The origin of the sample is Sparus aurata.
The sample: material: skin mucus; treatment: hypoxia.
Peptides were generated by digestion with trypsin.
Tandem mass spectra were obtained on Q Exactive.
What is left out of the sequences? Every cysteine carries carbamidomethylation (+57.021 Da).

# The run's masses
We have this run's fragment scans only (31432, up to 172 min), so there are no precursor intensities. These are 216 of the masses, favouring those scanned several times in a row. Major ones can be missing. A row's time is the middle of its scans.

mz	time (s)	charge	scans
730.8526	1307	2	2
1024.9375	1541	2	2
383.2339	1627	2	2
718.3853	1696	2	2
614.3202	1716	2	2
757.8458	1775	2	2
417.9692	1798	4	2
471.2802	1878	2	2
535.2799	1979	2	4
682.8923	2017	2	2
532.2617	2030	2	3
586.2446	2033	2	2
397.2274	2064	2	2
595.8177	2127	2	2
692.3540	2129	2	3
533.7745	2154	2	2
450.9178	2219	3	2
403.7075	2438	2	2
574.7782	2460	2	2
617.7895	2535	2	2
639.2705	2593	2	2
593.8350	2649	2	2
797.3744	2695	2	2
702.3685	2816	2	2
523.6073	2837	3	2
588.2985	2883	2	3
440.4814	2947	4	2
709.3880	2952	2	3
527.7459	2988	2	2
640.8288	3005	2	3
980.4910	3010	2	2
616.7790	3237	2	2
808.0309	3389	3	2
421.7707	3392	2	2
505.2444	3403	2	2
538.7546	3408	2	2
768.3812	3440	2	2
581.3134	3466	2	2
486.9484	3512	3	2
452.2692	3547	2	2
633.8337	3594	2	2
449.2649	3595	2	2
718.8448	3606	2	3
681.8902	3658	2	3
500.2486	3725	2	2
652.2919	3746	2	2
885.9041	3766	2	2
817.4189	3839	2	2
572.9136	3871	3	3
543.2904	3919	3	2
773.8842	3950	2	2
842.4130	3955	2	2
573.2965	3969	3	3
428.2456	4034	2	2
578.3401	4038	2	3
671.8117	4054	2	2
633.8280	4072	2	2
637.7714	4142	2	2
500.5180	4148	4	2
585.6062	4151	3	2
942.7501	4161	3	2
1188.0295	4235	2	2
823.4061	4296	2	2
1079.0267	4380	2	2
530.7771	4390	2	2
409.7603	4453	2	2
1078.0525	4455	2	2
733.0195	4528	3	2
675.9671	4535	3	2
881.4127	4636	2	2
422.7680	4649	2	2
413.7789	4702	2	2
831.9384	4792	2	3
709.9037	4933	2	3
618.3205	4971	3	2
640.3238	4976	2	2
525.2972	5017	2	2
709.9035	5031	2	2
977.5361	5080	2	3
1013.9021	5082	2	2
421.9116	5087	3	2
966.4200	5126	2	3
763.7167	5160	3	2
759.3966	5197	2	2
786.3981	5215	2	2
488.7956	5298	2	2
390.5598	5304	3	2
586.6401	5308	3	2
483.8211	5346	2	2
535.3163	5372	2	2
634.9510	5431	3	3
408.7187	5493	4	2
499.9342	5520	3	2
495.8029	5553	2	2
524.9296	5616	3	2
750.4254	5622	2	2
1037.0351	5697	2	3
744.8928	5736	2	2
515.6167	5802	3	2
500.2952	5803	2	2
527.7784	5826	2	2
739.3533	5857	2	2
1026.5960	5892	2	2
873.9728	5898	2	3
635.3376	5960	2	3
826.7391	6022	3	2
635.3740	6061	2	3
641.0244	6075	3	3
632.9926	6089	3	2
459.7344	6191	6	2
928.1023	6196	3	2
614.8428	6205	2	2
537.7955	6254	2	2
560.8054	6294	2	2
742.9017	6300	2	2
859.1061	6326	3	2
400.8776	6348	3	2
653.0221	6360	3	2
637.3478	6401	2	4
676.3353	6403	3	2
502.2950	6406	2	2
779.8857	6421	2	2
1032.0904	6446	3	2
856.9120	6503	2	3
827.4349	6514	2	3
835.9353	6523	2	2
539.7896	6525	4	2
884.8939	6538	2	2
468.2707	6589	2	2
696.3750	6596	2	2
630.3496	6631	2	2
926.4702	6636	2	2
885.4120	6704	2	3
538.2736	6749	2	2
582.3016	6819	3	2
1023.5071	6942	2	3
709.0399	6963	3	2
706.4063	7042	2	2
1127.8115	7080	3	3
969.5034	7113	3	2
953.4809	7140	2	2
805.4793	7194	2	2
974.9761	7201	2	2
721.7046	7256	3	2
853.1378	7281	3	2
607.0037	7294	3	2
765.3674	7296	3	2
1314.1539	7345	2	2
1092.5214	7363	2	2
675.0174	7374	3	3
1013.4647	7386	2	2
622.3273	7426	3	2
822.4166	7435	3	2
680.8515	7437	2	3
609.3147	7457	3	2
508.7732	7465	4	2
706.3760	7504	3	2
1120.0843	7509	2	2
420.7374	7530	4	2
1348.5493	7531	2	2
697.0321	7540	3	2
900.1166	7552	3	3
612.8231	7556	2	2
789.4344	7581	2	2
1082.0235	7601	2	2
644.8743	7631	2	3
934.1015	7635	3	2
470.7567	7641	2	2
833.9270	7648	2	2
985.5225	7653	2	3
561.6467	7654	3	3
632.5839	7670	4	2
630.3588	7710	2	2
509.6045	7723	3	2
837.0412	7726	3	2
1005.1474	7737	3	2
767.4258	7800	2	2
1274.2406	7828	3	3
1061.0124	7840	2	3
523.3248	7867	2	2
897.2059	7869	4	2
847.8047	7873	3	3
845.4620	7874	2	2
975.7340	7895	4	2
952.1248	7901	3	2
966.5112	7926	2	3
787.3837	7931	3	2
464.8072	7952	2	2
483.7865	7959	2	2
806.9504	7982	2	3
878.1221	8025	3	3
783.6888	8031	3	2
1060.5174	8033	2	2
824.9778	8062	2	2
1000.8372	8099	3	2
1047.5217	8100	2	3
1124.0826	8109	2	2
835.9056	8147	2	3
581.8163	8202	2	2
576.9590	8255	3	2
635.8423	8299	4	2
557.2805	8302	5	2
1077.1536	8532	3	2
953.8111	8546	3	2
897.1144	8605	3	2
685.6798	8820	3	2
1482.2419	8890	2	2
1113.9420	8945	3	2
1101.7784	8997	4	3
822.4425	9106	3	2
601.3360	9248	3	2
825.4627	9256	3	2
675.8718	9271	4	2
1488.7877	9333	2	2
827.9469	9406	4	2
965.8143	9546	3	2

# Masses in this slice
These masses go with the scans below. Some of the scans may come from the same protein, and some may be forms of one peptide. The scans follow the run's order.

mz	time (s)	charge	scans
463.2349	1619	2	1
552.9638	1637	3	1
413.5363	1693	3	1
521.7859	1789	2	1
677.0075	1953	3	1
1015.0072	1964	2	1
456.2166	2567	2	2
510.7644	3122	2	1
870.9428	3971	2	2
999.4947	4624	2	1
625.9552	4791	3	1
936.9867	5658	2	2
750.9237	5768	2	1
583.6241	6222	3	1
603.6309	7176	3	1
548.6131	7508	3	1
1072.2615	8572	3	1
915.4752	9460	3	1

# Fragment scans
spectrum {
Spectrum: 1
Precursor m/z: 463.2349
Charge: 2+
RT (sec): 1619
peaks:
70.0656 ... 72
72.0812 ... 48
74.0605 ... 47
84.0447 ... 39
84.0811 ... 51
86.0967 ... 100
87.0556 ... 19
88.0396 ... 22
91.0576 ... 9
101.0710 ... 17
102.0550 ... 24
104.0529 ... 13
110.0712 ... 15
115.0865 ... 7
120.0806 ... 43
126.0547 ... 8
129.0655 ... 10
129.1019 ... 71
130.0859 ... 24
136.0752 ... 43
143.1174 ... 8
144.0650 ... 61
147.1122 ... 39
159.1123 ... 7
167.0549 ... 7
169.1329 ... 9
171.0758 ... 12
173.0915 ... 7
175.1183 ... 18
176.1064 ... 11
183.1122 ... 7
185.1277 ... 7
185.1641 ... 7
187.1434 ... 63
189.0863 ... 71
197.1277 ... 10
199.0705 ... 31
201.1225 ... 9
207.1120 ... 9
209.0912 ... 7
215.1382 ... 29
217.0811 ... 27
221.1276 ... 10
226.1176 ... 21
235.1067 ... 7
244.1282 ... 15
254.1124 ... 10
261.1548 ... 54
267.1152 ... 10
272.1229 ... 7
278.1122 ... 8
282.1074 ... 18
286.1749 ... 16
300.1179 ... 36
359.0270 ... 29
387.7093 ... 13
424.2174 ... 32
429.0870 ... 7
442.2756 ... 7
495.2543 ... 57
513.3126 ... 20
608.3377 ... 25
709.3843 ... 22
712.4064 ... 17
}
Peptide call: DTTLAYNK (0.99)
Source protein: Complement C1q-like protein 4 (LOC115589661, A0A671VX03)
Fragment ions: 74.06 immonium T | 84.08 immonium K-NH3 | 86.10 immonium L/I | 87.06 immonium N | 88.04 a1 | 129.10 y1-H2O | 130.09 y1-NH3 | 136.08 immonium Y | 147.11 y1 | 189.09 a2 | 199.07 b2-H2O | 217.08 b2 | 244.13 y2-NH3 | 261.15 y2 | 286.17 int TLA | 300.12 b3-H2O | 424.22 y3 | 495.25 y4 | 608.34 y5 | 709.38 y6

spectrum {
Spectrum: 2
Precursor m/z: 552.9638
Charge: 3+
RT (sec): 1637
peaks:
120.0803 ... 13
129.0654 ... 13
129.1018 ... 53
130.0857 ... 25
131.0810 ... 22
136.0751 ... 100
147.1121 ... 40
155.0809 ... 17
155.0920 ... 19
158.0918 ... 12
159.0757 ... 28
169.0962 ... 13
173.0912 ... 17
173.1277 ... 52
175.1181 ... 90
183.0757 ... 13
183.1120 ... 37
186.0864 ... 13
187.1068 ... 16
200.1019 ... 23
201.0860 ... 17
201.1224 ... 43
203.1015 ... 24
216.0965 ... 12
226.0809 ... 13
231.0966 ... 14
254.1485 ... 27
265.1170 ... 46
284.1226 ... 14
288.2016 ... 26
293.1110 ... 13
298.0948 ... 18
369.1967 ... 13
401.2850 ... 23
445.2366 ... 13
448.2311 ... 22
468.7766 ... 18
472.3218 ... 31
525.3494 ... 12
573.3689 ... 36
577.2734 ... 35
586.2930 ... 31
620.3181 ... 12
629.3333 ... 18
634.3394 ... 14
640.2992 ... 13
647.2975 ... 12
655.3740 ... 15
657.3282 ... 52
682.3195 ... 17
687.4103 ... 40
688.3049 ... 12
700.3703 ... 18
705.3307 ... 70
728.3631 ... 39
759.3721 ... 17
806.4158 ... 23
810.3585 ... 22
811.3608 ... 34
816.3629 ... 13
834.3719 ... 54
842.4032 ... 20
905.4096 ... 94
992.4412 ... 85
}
Peptide call: QRETAAANQNTALIR (0.99)
Source protein: 2-oxoadipate dehydrogenase complex component E1 (DHTKD1, A0A671UUT2)
Fragment ions: 158.09 y1-NH3 | 175.12 y1 | 288.20 y2 | 401.29 y3 | 472.32 y4 | 573.37 y5 | 586.29 b5 | 629.33 a6 | 640.30 b6-NH3 | 657.33 b6 | 687.41 y6 | 700.37 a7 | 728.36 b7 | 842.40 b8

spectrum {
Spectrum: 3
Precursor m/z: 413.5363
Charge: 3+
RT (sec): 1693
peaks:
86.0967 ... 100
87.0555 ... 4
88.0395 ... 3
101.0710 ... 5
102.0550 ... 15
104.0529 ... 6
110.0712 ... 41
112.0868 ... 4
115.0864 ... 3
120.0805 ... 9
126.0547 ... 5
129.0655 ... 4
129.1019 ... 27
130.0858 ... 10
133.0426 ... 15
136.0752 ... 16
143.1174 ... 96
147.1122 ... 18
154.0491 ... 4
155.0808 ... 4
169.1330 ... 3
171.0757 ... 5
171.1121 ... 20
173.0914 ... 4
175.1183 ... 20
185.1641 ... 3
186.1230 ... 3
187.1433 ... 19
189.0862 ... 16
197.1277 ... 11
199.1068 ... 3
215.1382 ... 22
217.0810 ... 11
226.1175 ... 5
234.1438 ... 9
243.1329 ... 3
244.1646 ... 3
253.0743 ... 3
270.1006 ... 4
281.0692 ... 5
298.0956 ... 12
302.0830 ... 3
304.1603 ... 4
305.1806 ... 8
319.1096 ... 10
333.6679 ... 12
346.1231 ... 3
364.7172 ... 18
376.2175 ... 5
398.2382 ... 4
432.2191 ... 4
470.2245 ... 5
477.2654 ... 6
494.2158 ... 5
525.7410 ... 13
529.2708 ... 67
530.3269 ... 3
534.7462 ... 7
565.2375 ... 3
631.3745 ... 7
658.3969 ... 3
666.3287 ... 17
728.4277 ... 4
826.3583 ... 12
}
Peptide call: GLEICHPQER (0.99)
Source protein: Acyl-CoA thioesterase 9, tandem duplicate 1 (ACOT9, A0A671XFC5)
Fragment ions: 86.10 immonium L/I | 101.07 immonium Q | 102.06 immonium E | 110.07 immonium H | 112.09 immonium R-NH3 | 133.04 immonium C(cam) | 143.12 a2 | 171.11 b2 | 175.12 y1 | 215.14 int LE-CO | 226.12 int PQ | 243.13 int LE | 270.10 int CH-CO | 298.10 int CH | 304.16 y2 | 333.67 y5++ | 432.22 y3 | 470.22 y7++ | 525.74 y8-H2O++ | 529.27 y4 | 534.75 y8++ | 666.33 y5 | 826.36 y6

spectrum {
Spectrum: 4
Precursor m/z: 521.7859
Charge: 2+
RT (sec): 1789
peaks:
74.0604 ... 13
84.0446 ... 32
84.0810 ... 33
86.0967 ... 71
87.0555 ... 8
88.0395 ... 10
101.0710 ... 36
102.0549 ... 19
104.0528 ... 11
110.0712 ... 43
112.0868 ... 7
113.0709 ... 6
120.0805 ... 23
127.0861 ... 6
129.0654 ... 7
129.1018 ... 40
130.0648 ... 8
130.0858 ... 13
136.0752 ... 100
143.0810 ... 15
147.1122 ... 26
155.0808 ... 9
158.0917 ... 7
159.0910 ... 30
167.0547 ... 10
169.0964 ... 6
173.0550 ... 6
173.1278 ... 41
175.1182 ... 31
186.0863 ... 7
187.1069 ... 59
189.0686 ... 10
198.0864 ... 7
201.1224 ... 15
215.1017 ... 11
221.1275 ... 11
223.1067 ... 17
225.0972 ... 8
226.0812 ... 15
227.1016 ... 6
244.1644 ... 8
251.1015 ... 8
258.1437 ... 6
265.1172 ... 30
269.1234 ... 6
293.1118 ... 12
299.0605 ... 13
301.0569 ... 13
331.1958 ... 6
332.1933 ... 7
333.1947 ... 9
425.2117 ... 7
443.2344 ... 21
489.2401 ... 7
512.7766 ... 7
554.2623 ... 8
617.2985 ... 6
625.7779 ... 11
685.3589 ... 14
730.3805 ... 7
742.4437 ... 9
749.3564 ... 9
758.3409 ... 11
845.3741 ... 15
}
Peptide call: QALLQAQDR (0.99)
Source protein: Apoptotic peptidase activating factor 1 (APAF1, A0A671VVD9)
Fragment ions: 84.04 immonium Q-NH3 | 86.10 immonium L/I | 88.04 immonium D | 101.07 a1 | 112.09 immonium R-NH3 | 158.09 y1-NH3 | 175.12 y1 | 489.24 y4 | 512.78 precursor-H2O++ | 617.30 y5 | 730.38 y6

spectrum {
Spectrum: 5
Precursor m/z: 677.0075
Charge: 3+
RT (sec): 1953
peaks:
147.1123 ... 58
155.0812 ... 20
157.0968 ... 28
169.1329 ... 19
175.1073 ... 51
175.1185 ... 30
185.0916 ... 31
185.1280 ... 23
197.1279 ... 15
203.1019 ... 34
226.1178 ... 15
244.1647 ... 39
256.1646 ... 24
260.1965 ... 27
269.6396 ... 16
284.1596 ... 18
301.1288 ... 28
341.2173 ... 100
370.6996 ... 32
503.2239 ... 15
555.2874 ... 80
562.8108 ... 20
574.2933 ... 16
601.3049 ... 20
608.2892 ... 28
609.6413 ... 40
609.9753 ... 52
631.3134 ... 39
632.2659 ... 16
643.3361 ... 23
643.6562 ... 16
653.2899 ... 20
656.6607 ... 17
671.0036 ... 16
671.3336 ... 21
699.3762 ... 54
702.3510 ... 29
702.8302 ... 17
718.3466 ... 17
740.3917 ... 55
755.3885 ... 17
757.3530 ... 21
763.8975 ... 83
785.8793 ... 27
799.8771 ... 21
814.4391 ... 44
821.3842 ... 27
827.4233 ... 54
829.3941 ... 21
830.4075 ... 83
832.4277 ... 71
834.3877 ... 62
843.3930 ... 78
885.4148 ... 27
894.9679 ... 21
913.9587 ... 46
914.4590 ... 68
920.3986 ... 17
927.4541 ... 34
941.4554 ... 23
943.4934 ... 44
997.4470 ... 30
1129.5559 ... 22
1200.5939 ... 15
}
Peptide call: TTYHEGLRQEPSNQQLK (0.99)
Source protein: Stress-induced-phosphoprotein 1 (STIP1, A0A671U2K8)
Fragment ions: 147.11 y1 | 175.11 a2 | 185.09 b2-H2O | 203.10 b2 | 260.20 y2 | 503.22 b4 | 555.29 y14+++ | 608.29 b10++ | 609.64 y15+++ | 609.98 y15+++ M+1 | 632.27 b5 | 671.00 precursor-H2O+++ | 671.33 precursor-NH3+++ | 699.38 y12++ | 755.39 y13-NH3++ | 757.35 b13++ | 763.90 y13++ | 814.44 y7 | 821.38 b14++ | 832.43 y14++ | 885.41 b15++ | 913.96 y15++ | 914.46 y15++ M+1
Probable second peptide in the scan: GPAGELGATGPTGNR (2+), giving 155.08 b2 | 175.12 y1 | 226.12 b3 | 601.30 y6 | 702.35 y7 | 830.41 y9 | 943.49 y10 | 1129.56 y12 | 1200.59 y13

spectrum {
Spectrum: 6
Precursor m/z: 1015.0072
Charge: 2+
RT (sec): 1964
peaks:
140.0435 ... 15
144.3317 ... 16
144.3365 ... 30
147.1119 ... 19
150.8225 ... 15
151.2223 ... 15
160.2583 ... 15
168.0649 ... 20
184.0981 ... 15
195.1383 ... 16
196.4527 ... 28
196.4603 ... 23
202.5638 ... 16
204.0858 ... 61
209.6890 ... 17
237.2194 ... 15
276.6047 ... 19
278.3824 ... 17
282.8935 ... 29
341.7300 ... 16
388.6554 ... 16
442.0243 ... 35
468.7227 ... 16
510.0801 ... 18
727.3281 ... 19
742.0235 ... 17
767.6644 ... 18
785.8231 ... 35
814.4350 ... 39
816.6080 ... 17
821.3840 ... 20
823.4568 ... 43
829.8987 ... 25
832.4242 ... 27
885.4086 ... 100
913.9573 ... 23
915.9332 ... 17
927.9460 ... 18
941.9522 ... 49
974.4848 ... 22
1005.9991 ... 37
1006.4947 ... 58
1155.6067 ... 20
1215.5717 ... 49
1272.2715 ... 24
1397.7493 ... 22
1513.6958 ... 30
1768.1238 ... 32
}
Same neutral mass as scan 5, in a different charge state and at about the same time. Recurring here: scan 5's b14++, b15++, y1, y7, y14++ and y15++.
Peptide call: TTYHEGLRQEPSNQQLK (0.99)
Source protein: Stress-induced-phosphoprotein 1 (STIP1, A0A671U2K8)
Fragment ions: 147.11 y1 | 814.44 y7 | 821.38 b14++ | 832.42 y14++ | 885.41 b15++ | 913.96 y15++ | 941.95 b16++ | 1006.00 precursor-H2O++ | 1006.49 precursor-NH3++ | 1215.57 b10 | 1397.75 y12 | 1513.70 b13

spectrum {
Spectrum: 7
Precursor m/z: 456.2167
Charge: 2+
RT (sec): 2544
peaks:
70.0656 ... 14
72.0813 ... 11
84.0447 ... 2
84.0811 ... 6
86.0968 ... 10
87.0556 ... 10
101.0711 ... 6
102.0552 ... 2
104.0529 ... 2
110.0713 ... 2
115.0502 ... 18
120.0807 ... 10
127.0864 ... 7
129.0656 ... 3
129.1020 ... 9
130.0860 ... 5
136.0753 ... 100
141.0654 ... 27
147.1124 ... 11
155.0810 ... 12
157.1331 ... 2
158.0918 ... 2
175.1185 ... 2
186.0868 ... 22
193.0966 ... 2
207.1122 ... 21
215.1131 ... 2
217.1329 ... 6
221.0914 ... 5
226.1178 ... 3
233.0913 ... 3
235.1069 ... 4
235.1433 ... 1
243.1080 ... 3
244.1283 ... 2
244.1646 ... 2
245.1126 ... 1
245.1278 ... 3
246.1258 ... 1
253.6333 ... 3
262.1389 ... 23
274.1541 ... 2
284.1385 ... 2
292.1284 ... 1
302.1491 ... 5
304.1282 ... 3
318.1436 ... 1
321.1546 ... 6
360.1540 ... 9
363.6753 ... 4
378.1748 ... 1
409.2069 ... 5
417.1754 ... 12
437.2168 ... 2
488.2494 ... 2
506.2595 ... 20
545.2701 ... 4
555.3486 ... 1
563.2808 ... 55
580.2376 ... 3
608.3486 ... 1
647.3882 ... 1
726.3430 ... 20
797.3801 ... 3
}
Peptide call: GGAYGPFDK (0.99)
Source protein: Complement C1q-like protein 4 (LOC115589661, A0A671VX03)
Fragment ions: 70.07 immonium P | 84.08 immonium K-NH3 | 87.06 a2 | 101.07 int GA-CO | 115.05 b2 | 120.08 immonium F | 127.09 int GP-CO | 129.07 int GA | 129.10 y1-H2O | 130.09 y1-NH3 | 136.08 immonium Y | 147.11 y1 | 155.08 int GP | 158.09 a3 | 186.09 b3 | 193.10 int YG-CO | 207.11 int AY-CO | 217.13 int PF-CO | 221.09 int YG | 235.11 int AY | 244.13 y2-H2O | 245.11 y2-NH3 | 245.13 int PF | 253.63 y4++ | 262.14 y2 | 292.13 int GAY | 302.15 int GPF | 318.14 int YGP | 360.15 int PFD | 363.68 y6++ | 409.21 y3 | 417.18 int GPFD | 488.25 y4-H2O | 506.26 y4 | 545.27 y5-H2O | 563.28 y5 | 726.34 y6 | 797.38 y7

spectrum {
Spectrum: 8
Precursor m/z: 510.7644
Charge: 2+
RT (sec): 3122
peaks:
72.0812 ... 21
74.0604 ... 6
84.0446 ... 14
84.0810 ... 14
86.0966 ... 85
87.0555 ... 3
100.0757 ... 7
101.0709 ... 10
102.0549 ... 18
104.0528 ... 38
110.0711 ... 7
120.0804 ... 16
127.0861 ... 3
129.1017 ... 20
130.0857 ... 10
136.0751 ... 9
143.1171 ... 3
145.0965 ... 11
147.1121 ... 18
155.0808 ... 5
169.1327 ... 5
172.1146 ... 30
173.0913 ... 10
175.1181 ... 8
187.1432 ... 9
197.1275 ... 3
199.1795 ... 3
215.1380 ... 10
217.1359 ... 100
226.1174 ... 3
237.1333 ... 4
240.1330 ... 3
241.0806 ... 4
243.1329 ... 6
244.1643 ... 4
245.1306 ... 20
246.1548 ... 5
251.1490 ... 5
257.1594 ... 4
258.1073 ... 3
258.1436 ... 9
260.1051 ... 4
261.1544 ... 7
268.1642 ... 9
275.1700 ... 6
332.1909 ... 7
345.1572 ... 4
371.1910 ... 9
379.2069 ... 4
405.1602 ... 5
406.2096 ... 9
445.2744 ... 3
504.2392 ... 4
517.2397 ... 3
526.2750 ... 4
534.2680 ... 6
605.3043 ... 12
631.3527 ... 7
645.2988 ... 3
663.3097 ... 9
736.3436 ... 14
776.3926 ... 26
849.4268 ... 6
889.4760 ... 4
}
Peptide call: MILEQMQK (0.99)
Source protein: Stress-induced-phosphoprotein 1 (STIP1, A0A671U2K8)
Fragment ions: 84.04 immonium E-H2O | 84.08 immonium K-NH3 | 86.10 immonium L/I | 101.07 immonium Q | 102.05 immonium E | 104.05 immonium M | 129.10 y1-H2O | 130.09 y1-NH3 | 147.11 y1 | 215.14 int LE-CO | 217.14 a2 | 243.13 int LE | 245.13 b2 | 257.16 y2-H2O | 258.11 int EQ | 258.14 y2-NH3 | 260.11 int QM | 275.17 y2 | 371.19 int LEQ | 406.21 y3 | 517.24 y4-NH3 | 534.27 y4 | 645.30 y5-H2O | 663.31 y5 | 776.39 y6 | 889.48 y7
Probable second peptide in the scan: ATLMCLANK (2+), giving 173.09 b2 | 261.15 y2 | 332.19 y3 | 445.27 y4 | 605.30 y5 | 736.34 y6 | 849.43 y7

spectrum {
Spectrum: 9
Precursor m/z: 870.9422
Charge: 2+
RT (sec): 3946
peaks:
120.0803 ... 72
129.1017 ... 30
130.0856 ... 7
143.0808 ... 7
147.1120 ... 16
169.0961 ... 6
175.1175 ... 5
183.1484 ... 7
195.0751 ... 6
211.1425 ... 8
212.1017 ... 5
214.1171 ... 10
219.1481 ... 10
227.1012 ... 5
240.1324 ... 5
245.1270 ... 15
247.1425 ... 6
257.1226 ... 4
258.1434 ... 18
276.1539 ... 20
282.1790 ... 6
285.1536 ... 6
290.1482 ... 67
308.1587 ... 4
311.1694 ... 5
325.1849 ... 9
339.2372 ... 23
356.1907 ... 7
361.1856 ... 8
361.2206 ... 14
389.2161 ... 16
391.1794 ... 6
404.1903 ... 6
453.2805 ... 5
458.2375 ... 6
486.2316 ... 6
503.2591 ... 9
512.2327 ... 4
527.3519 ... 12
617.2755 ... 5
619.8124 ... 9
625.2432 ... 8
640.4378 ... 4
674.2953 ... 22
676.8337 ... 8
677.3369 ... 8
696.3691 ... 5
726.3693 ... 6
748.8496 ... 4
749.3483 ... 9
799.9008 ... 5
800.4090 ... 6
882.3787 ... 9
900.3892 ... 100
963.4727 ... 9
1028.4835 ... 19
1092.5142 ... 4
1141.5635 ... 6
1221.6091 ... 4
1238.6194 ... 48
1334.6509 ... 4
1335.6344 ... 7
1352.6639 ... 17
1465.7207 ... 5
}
Peptide call: AAFVNPLKPEGPEDEK (0.99)
Source protein: Acyl-CoA thioesterase 9, tandem duplicate 1 (ACOT9, A0A671XFC5)
Fragment ions: 120.08 immonium F | 129.10 y1-H2O | 130.09 y1-NH3 | 143.08 b2 | 147.11 y1 | 183.15 int PL-CO | 211.14 int PL | 212.10 int NP | 214.12 int VN | 219.15 int FV-CO | 227.10 int PE | 247.14 int FV | 258.14 y2-H2O | 276.15 y2 | 290.15 b3 | 311.17 int VNP | 325.18 int NPL | 339.24 int PLK | 361.19 int FVN | 361.22 a4 | 389.22 b4 | 391.18 y3 | 453.28 int NPLK | 458.24 int FVNP | 486.23 b5-NH3 | 503.26 b5 | 617.28 y5 | 619.81 y11++ | 625.24 int PEGPED | 674.30 y6 | 676.83 y12++ | 677.34 y12++ M+1 | 696.37 b7-NH3 | 726.37 y13++ | 799.90 y14++ | 800.41 y14++ M+1 | 882.38 y8-H2O | 900.39 y8 | 1028.48 y9 | 1141.56 y10 | 1238.62 y11 | 1334.65 y12-H2O | 1335.63 y12-NH3 | 1352.66 y12 | 1465.72 b14

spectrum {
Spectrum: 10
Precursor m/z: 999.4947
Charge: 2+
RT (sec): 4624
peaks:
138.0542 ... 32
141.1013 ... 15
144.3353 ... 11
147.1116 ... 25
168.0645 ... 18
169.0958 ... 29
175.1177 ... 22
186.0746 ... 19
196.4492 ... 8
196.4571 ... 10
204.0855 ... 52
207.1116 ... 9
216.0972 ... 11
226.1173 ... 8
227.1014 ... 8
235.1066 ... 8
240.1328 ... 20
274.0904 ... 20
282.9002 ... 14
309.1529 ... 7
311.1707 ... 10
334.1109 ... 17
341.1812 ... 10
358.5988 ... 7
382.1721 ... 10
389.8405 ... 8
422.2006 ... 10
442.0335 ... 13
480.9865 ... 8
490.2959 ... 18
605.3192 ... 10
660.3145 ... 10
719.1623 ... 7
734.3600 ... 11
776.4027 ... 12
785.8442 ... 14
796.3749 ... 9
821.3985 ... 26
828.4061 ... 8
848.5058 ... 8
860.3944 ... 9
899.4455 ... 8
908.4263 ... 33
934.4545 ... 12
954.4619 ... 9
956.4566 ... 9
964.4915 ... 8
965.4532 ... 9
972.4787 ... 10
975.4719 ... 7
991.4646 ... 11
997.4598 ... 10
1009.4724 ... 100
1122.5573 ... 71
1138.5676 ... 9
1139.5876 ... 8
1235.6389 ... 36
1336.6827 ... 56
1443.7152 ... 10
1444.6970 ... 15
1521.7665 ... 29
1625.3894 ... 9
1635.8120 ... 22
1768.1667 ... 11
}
Peptide call: FSQNGQTLITSSEDTTIR (0.99)
Source protein: Apoptotic peptidase activating factor 1 (APAF1, A0A671VVD9)
Fragment ions: 175.12 y1 | 207.11 a2 | 216.10 int SQ | 235.11 b2 | 490.30 y4 | 605.32 y5 | 734.36 y6 | 821.40 y7 | 908.43 y8 | 972.48 b9-NH3 | 991.46 y9-H2O | 1009.47 y9 | 1122.56 y10 | 1235.64 y11 | 1336.68 y12 | 1521.77 y14 | 1635.81 y15

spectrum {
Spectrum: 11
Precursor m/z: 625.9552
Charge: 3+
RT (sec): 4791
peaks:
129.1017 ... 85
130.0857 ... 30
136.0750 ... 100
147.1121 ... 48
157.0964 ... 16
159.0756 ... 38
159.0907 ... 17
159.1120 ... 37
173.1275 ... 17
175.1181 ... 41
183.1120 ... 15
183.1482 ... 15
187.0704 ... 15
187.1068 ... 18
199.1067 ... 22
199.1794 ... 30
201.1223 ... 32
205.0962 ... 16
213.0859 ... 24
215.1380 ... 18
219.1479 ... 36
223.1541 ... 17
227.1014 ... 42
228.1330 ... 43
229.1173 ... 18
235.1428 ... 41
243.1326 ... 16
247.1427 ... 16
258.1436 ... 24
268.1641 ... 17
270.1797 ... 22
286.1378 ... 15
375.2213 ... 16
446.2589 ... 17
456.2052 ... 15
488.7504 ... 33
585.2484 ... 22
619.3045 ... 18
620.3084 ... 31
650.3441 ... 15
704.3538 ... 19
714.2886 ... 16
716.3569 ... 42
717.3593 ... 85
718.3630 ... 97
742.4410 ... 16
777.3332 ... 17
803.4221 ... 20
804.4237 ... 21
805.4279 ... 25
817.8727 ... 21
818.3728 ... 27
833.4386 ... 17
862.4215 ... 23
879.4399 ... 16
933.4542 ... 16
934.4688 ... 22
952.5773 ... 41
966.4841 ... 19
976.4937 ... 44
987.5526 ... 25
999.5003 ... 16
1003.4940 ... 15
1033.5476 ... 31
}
Peptide call: DAPETQEEPEEFVVEK (0.90)
Source protein: Chromobox homolog 3a (HP1 gamma homolog, Drosophila) (CBX3, A0A671XZE5)
Fragment ions: 129.10 y1-H2O | 130.09 y1-NH3 | 147.11 y1 | 159.08 a2 | 187.07 b2 | 258.14 y2-H2O | 375.22 y3 | 488.75 y8++ | 862.42 y7-NH3 | 879.44 y7 | 976.49 y8

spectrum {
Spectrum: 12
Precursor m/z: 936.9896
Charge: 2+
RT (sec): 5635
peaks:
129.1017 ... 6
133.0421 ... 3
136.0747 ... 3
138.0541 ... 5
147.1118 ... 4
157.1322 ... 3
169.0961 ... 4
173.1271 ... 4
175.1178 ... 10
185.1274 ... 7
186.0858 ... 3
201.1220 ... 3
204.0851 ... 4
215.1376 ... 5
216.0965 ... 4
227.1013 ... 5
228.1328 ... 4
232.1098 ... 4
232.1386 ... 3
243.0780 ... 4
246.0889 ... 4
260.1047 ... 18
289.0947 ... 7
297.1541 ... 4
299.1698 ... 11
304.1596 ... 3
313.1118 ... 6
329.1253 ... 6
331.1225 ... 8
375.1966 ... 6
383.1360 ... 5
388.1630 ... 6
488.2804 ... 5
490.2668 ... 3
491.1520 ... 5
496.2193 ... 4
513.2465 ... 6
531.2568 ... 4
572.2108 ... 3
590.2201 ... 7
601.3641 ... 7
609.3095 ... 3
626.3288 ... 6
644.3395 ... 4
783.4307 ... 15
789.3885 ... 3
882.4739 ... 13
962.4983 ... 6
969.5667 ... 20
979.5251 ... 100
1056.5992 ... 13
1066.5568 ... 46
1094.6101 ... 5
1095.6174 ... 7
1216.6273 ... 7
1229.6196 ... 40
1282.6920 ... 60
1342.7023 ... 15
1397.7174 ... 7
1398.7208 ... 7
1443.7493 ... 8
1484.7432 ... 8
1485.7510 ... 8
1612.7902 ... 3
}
Peptide call: LANMTLYSPPPTNLQGR (0.99)
Source protein: 2-oxoadipate dehydrogenase complex component E1 (DHTKD1, A0A671UUT2)
Fragment ions: 136.07 immonium Y | 157.13 a2 | 175.12 y1 | 185.13 b2 | 186.09 int AN | 215.14 int TL | 216.10 int TN | 228.13 int NL | 232.14 y2 | 246.09 int NM | 299.17 b3 | 490.27 y9++ | 513.25 b5-H2O | 531.26 b5 | 626.33 b6-H2O | 644.34 b6 | 789.39 b7-H2O | 882.47 y8 | 962.50 y9-NH3 | 979.53 y9 | 1066.56 y10 | 1229.62 y11 | 1342.70 y12 | 1443.75 y13

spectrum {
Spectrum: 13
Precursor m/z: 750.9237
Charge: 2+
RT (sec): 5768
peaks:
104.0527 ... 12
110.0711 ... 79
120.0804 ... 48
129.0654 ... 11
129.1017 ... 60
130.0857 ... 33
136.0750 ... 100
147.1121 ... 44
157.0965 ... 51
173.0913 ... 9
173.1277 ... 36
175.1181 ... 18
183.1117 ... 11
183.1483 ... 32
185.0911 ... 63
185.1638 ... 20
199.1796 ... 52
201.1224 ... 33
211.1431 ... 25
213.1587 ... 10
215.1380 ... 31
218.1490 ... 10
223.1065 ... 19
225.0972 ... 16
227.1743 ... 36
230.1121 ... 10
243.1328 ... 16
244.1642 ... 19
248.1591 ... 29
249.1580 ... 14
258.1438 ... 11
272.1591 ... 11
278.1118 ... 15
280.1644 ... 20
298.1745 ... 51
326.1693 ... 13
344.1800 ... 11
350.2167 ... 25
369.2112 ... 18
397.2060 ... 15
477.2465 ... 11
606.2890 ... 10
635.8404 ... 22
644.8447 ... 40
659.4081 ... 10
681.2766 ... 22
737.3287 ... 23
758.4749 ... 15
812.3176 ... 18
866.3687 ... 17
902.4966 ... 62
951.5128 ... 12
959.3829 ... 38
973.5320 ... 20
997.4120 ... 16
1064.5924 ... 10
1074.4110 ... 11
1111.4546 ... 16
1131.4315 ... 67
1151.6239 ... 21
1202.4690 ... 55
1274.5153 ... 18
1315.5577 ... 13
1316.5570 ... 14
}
Peptide call: IVHSLFLNTLDTK (0.99)
Source protein: Acyl-CoA thioesterase 9, tandem duplicate 1 (ACOT9, A0A671XFC5)
Fragment ions: 110.07 immonium H | 120.08 immonium F | 129.10 y1-H2O | 130.09 y1-NH3 | 147.11 y1 | 185.16 a2 | 213.16 b2 | 248.16 y2 | 350.22 b3 | 635.84 y11-H2O++ | 644.84 y11++ | 951.51 y8 | 1064.59 y9 | 1151.62 y10

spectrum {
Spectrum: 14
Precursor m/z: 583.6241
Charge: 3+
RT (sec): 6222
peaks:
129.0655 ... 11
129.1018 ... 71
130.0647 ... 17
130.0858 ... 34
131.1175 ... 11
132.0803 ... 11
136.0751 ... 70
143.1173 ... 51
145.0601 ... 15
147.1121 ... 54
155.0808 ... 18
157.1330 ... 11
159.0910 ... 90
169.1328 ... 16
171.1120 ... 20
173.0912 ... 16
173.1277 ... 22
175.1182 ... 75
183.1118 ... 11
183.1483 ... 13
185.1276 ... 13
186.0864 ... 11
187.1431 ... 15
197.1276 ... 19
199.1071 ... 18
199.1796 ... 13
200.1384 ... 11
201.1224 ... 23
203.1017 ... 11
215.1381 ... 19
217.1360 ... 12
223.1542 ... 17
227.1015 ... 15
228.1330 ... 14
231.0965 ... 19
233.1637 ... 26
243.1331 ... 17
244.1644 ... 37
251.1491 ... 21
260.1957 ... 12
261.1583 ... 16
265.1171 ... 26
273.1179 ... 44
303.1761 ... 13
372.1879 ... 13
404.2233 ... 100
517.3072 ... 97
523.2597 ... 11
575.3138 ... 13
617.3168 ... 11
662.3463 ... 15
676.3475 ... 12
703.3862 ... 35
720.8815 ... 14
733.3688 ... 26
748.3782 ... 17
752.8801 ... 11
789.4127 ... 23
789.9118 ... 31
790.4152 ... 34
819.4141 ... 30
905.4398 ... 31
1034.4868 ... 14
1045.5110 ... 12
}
Peptide call: SGQVTELEDSWITQR (0.90)
Source protein: N(6)-L-threonylcarbamoyladenine synthase (OSGEP, A0A671VPK1)
Fragment ions: 145.06 b2 | 159.09 immonium W | 175.12 y1 | 273.12 b3 | 303.18 y2 | 372.19 b4 | 404.22 y3 | 517.31 y4 | 703.39 y5 | 790.42 y6 | 905.44 y7 | 1034.49 y8

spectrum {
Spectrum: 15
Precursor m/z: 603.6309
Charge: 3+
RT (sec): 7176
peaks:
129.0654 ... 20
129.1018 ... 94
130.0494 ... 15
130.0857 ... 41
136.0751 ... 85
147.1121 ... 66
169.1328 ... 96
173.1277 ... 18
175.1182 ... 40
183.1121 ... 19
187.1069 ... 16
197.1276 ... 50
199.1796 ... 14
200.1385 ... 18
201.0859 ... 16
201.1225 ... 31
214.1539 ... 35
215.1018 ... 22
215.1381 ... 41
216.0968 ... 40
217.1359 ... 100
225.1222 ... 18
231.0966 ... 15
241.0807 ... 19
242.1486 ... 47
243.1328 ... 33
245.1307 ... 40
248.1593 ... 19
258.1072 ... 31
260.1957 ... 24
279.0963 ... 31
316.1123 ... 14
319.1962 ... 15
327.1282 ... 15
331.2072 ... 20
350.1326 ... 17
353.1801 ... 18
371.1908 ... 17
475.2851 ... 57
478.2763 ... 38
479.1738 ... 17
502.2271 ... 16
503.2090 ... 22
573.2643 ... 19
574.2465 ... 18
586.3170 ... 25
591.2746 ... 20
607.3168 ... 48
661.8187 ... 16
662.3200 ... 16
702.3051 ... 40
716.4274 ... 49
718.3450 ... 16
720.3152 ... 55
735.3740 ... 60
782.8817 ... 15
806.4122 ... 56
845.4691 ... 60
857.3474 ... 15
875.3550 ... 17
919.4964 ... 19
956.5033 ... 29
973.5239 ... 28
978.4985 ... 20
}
Peptide call: IMLESQEFDHFLATK (0.90)
Source protein: 2-oxoadipate dehydrogenase complex component E1 (DHTKD1, A0A671UUT2)
Fragment ions: 129.10 y1-H2O | 130.09 y1-NH3 | 147.11 y1 | 217.14 a2 | 245.13 b2 | 248.16 y2 | 319.20 y3 | 661.82 y11++ | 662.32 y11++ M+1 | 782.88 y13++ | 978.50 y8
Probable second peptide in the scan: QIYDAEIQELQSQIK (3+), giving 242.15 b2 | 260.20 y2 | 475.29 y4 | 591.27 b5 | 716.43 y6 | 720.32 b6 | 845.47 y7 | 973.52 y8

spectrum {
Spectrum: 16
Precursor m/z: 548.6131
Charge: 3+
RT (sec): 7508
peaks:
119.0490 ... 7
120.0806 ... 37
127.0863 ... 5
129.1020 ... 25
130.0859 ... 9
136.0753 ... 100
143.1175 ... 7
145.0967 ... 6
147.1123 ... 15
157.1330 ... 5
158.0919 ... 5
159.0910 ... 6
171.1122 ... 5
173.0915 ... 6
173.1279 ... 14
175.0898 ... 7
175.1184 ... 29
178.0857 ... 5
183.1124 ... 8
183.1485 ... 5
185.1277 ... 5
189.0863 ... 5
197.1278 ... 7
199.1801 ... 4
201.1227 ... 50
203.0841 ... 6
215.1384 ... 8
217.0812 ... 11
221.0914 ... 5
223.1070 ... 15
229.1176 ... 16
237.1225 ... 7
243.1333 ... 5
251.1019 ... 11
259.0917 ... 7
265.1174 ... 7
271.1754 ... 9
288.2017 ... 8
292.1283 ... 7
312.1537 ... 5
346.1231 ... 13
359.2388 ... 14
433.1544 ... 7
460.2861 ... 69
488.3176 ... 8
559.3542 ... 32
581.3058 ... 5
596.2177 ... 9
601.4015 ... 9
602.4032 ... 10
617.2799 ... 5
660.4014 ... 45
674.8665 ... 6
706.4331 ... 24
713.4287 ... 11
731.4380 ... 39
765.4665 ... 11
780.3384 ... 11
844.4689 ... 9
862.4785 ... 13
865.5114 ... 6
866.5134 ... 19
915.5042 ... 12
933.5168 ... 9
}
Peptide call: no peptide assigned

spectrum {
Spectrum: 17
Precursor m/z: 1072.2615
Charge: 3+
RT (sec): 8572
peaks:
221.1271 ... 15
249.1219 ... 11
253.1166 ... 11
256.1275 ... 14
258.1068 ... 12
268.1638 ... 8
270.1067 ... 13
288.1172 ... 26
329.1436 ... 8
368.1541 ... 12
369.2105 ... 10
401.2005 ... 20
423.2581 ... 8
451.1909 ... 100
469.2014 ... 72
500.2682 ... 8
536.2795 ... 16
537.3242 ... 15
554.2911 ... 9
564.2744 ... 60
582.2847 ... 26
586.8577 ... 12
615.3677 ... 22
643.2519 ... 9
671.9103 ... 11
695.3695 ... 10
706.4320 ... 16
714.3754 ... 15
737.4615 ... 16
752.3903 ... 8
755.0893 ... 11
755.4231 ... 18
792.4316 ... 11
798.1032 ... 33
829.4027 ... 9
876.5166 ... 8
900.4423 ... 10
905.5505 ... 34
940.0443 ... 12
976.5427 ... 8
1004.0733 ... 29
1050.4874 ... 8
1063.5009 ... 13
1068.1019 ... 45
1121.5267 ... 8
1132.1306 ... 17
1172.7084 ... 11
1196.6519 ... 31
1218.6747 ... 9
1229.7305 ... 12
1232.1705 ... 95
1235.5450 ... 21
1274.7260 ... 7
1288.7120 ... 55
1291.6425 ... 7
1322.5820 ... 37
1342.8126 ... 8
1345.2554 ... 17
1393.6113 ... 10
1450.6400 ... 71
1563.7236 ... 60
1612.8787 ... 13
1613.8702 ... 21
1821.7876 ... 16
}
Peptide call: LVSRPALPAPAVGIGTLHQQQQEAILTATFS (0.99)
Source protein: 2-oxoadipate dehydrogenase complex component E1 (DHTKD1, A0A671UUT2)
Fragment ions: 253.12 y2 | 268.16 int PAV | 329.14 int QEA | 537.32 b11++ | 586.86 b12++ | 615.37 b13++ | 671.91 b14++ | 737.46 b7 | 905.55 b9 | 940.04 b19++ | 1004.07 b20++ | 1068.10 b21++ | 1132.13 b22++ | 1172.71 b12 | 1196.65 b23++ | 1229.73 b13 | 1232.17 b24++ | 1288.71 b25++ | 1342.81 b14 | 1345.26 b26++

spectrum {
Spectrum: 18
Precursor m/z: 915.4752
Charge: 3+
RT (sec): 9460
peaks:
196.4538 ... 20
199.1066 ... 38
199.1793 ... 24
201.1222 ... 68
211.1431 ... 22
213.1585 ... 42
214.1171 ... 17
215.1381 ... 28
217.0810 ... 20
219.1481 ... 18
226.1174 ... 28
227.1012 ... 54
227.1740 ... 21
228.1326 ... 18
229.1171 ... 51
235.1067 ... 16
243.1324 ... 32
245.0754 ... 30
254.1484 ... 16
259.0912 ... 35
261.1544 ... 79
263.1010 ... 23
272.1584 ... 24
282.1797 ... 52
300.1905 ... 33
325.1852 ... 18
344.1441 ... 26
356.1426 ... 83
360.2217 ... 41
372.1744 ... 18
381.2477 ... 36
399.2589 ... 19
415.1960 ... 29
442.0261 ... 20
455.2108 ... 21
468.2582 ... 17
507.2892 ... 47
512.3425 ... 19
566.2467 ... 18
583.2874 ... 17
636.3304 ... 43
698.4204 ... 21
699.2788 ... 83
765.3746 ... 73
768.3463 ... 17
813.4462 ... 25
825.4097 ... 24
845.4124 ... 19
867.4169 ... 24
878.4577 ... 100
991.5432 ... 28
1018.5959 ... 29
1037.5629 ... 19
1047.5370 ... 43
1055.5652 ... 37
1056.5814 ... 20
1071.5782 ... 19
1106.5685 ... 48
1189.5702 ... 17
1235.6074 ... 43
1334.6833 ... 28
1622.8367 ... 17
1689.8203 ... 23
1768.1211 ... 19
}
Peptide call: VLSVLWDLEPEEVEDILEEFVNK (0.90)
Source protein: Apoptotic peptidase activating factor 1 (APAF1, A0A671VVD9)
Fragment ions: 199.11 int EP-CO | 199.18 int IL-CO | 201.12 int LS | 213.16 b2 | 214.12 int VN | 215.14 int LE-CO | 217.08 int ED-CO | 227.10 int EP | 227.17 int IL | 229.12 int DL | 243.13 int LE | 245.08 int ED | 254.15 y4++ | 259.09 int EE | 261.15 y2 | 282.18 b3-H2O | 300.19 b3 | 344.14 int VED | 356.14 int EPE | 360.22 y3 | 372.17 int LEE | 381.25 b4-H2O | 399.26 b4 | 415.20 int LWD | 455.21 int DLEP | 507.29 y4 | 512.34 b5 | 636.33 y5 | 698.42 b6 | 699.28 int PEEVED | 765.37 y6 | 813.45 b7 | 845.41 y14++ | 878.46 y7 | 991.54 y8 | 1037.56 b9-H2O | 1055.57 b9 | 1106.57 y9 | 1235.61 y10 | 1334.68 y11 | 1689.82 y14

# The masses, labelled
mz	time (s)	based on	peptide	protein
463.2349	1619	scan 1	DTTLAYNK	Complement C1q-like protein 4 (A0A671VX03)
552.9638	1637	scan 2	QRETAAANQNTALIR	DHTKD1
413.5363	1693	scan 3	GLEICHPQER	ACOT9
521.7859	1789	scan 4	QALLQAQDR	APAF1
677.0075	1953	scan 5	TTYHEGLRQEPSNQQLK	STIP1
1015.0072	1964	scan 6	TTYHEGLRQEPSNQQLK	STIP1
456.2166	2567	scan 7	GGAYGPFDK	Complement C1q-like protein 4 (A0A671VX03)
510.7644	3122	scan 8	MILEQMQK	STIP1
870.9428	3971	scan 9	AAFVNPLKPEGPEDEK	ACOT9
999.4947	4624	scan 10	FSQNGQTLITSSEDTTIR	APAF1
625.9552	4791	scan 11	DAPETQEEPEEFVVEK	CBX3
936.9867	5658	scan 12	LANMTLYSPPPTNLQGR	DHTKD1
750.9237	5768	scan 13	IVHSLFLNTLDTK	ACOT9
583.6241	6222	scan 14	SGQVTELEDSWITQR	OSGEP
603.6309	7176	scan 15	IMLESQEFDHFLATK	DHTKD1
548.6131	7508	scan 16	no label	-
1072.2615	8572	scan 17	LVSRPALPAPAVGIGTLHQQQQEAILTATFS	DHTKD1
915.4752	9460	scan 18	VLSVLWDLEPEEVEDILEEFVNK	APAF1

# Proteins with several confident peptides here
- Scans 1 and 7: 2 peptides of Complement C1q-like protein 4 (LOC115589661, A0A671VX03). These scans cover residues 18-34 of its 138 residues.
- Scans 2, 12, 15 and 17: 4 peptides of 2-oxoadipate dehydrogenase complex component E1 (DHTKD1, A0A671UUT2). These scans cover residues 174-188, 497-513, 824-838 and 893-923 of its 923 residues.
- Scans 3, 9 and 13: 3 peptides of Acyl-CoA thioesterase 9, tandem duplicate 1 (ACOT9, A0A671XFC5). These scans cover residues 219-234, 266-278 and 301-310 of its 434 residues.
- Scans 4, 10 and 18: 3 peptides of Apoptotic peptidase activating factor 1 (APAF1, A0A671VVD9). These scans cover residues 403-425, 583-591 and 957-974 of its 1195 residues.
- Scans 5, 6 and 8: 2 peptides of Stress-induced-phosphoprotein 1 (STIP1, A0A671U2K8). These scans cover residues 121-137 and 533-540 of its 570 residues.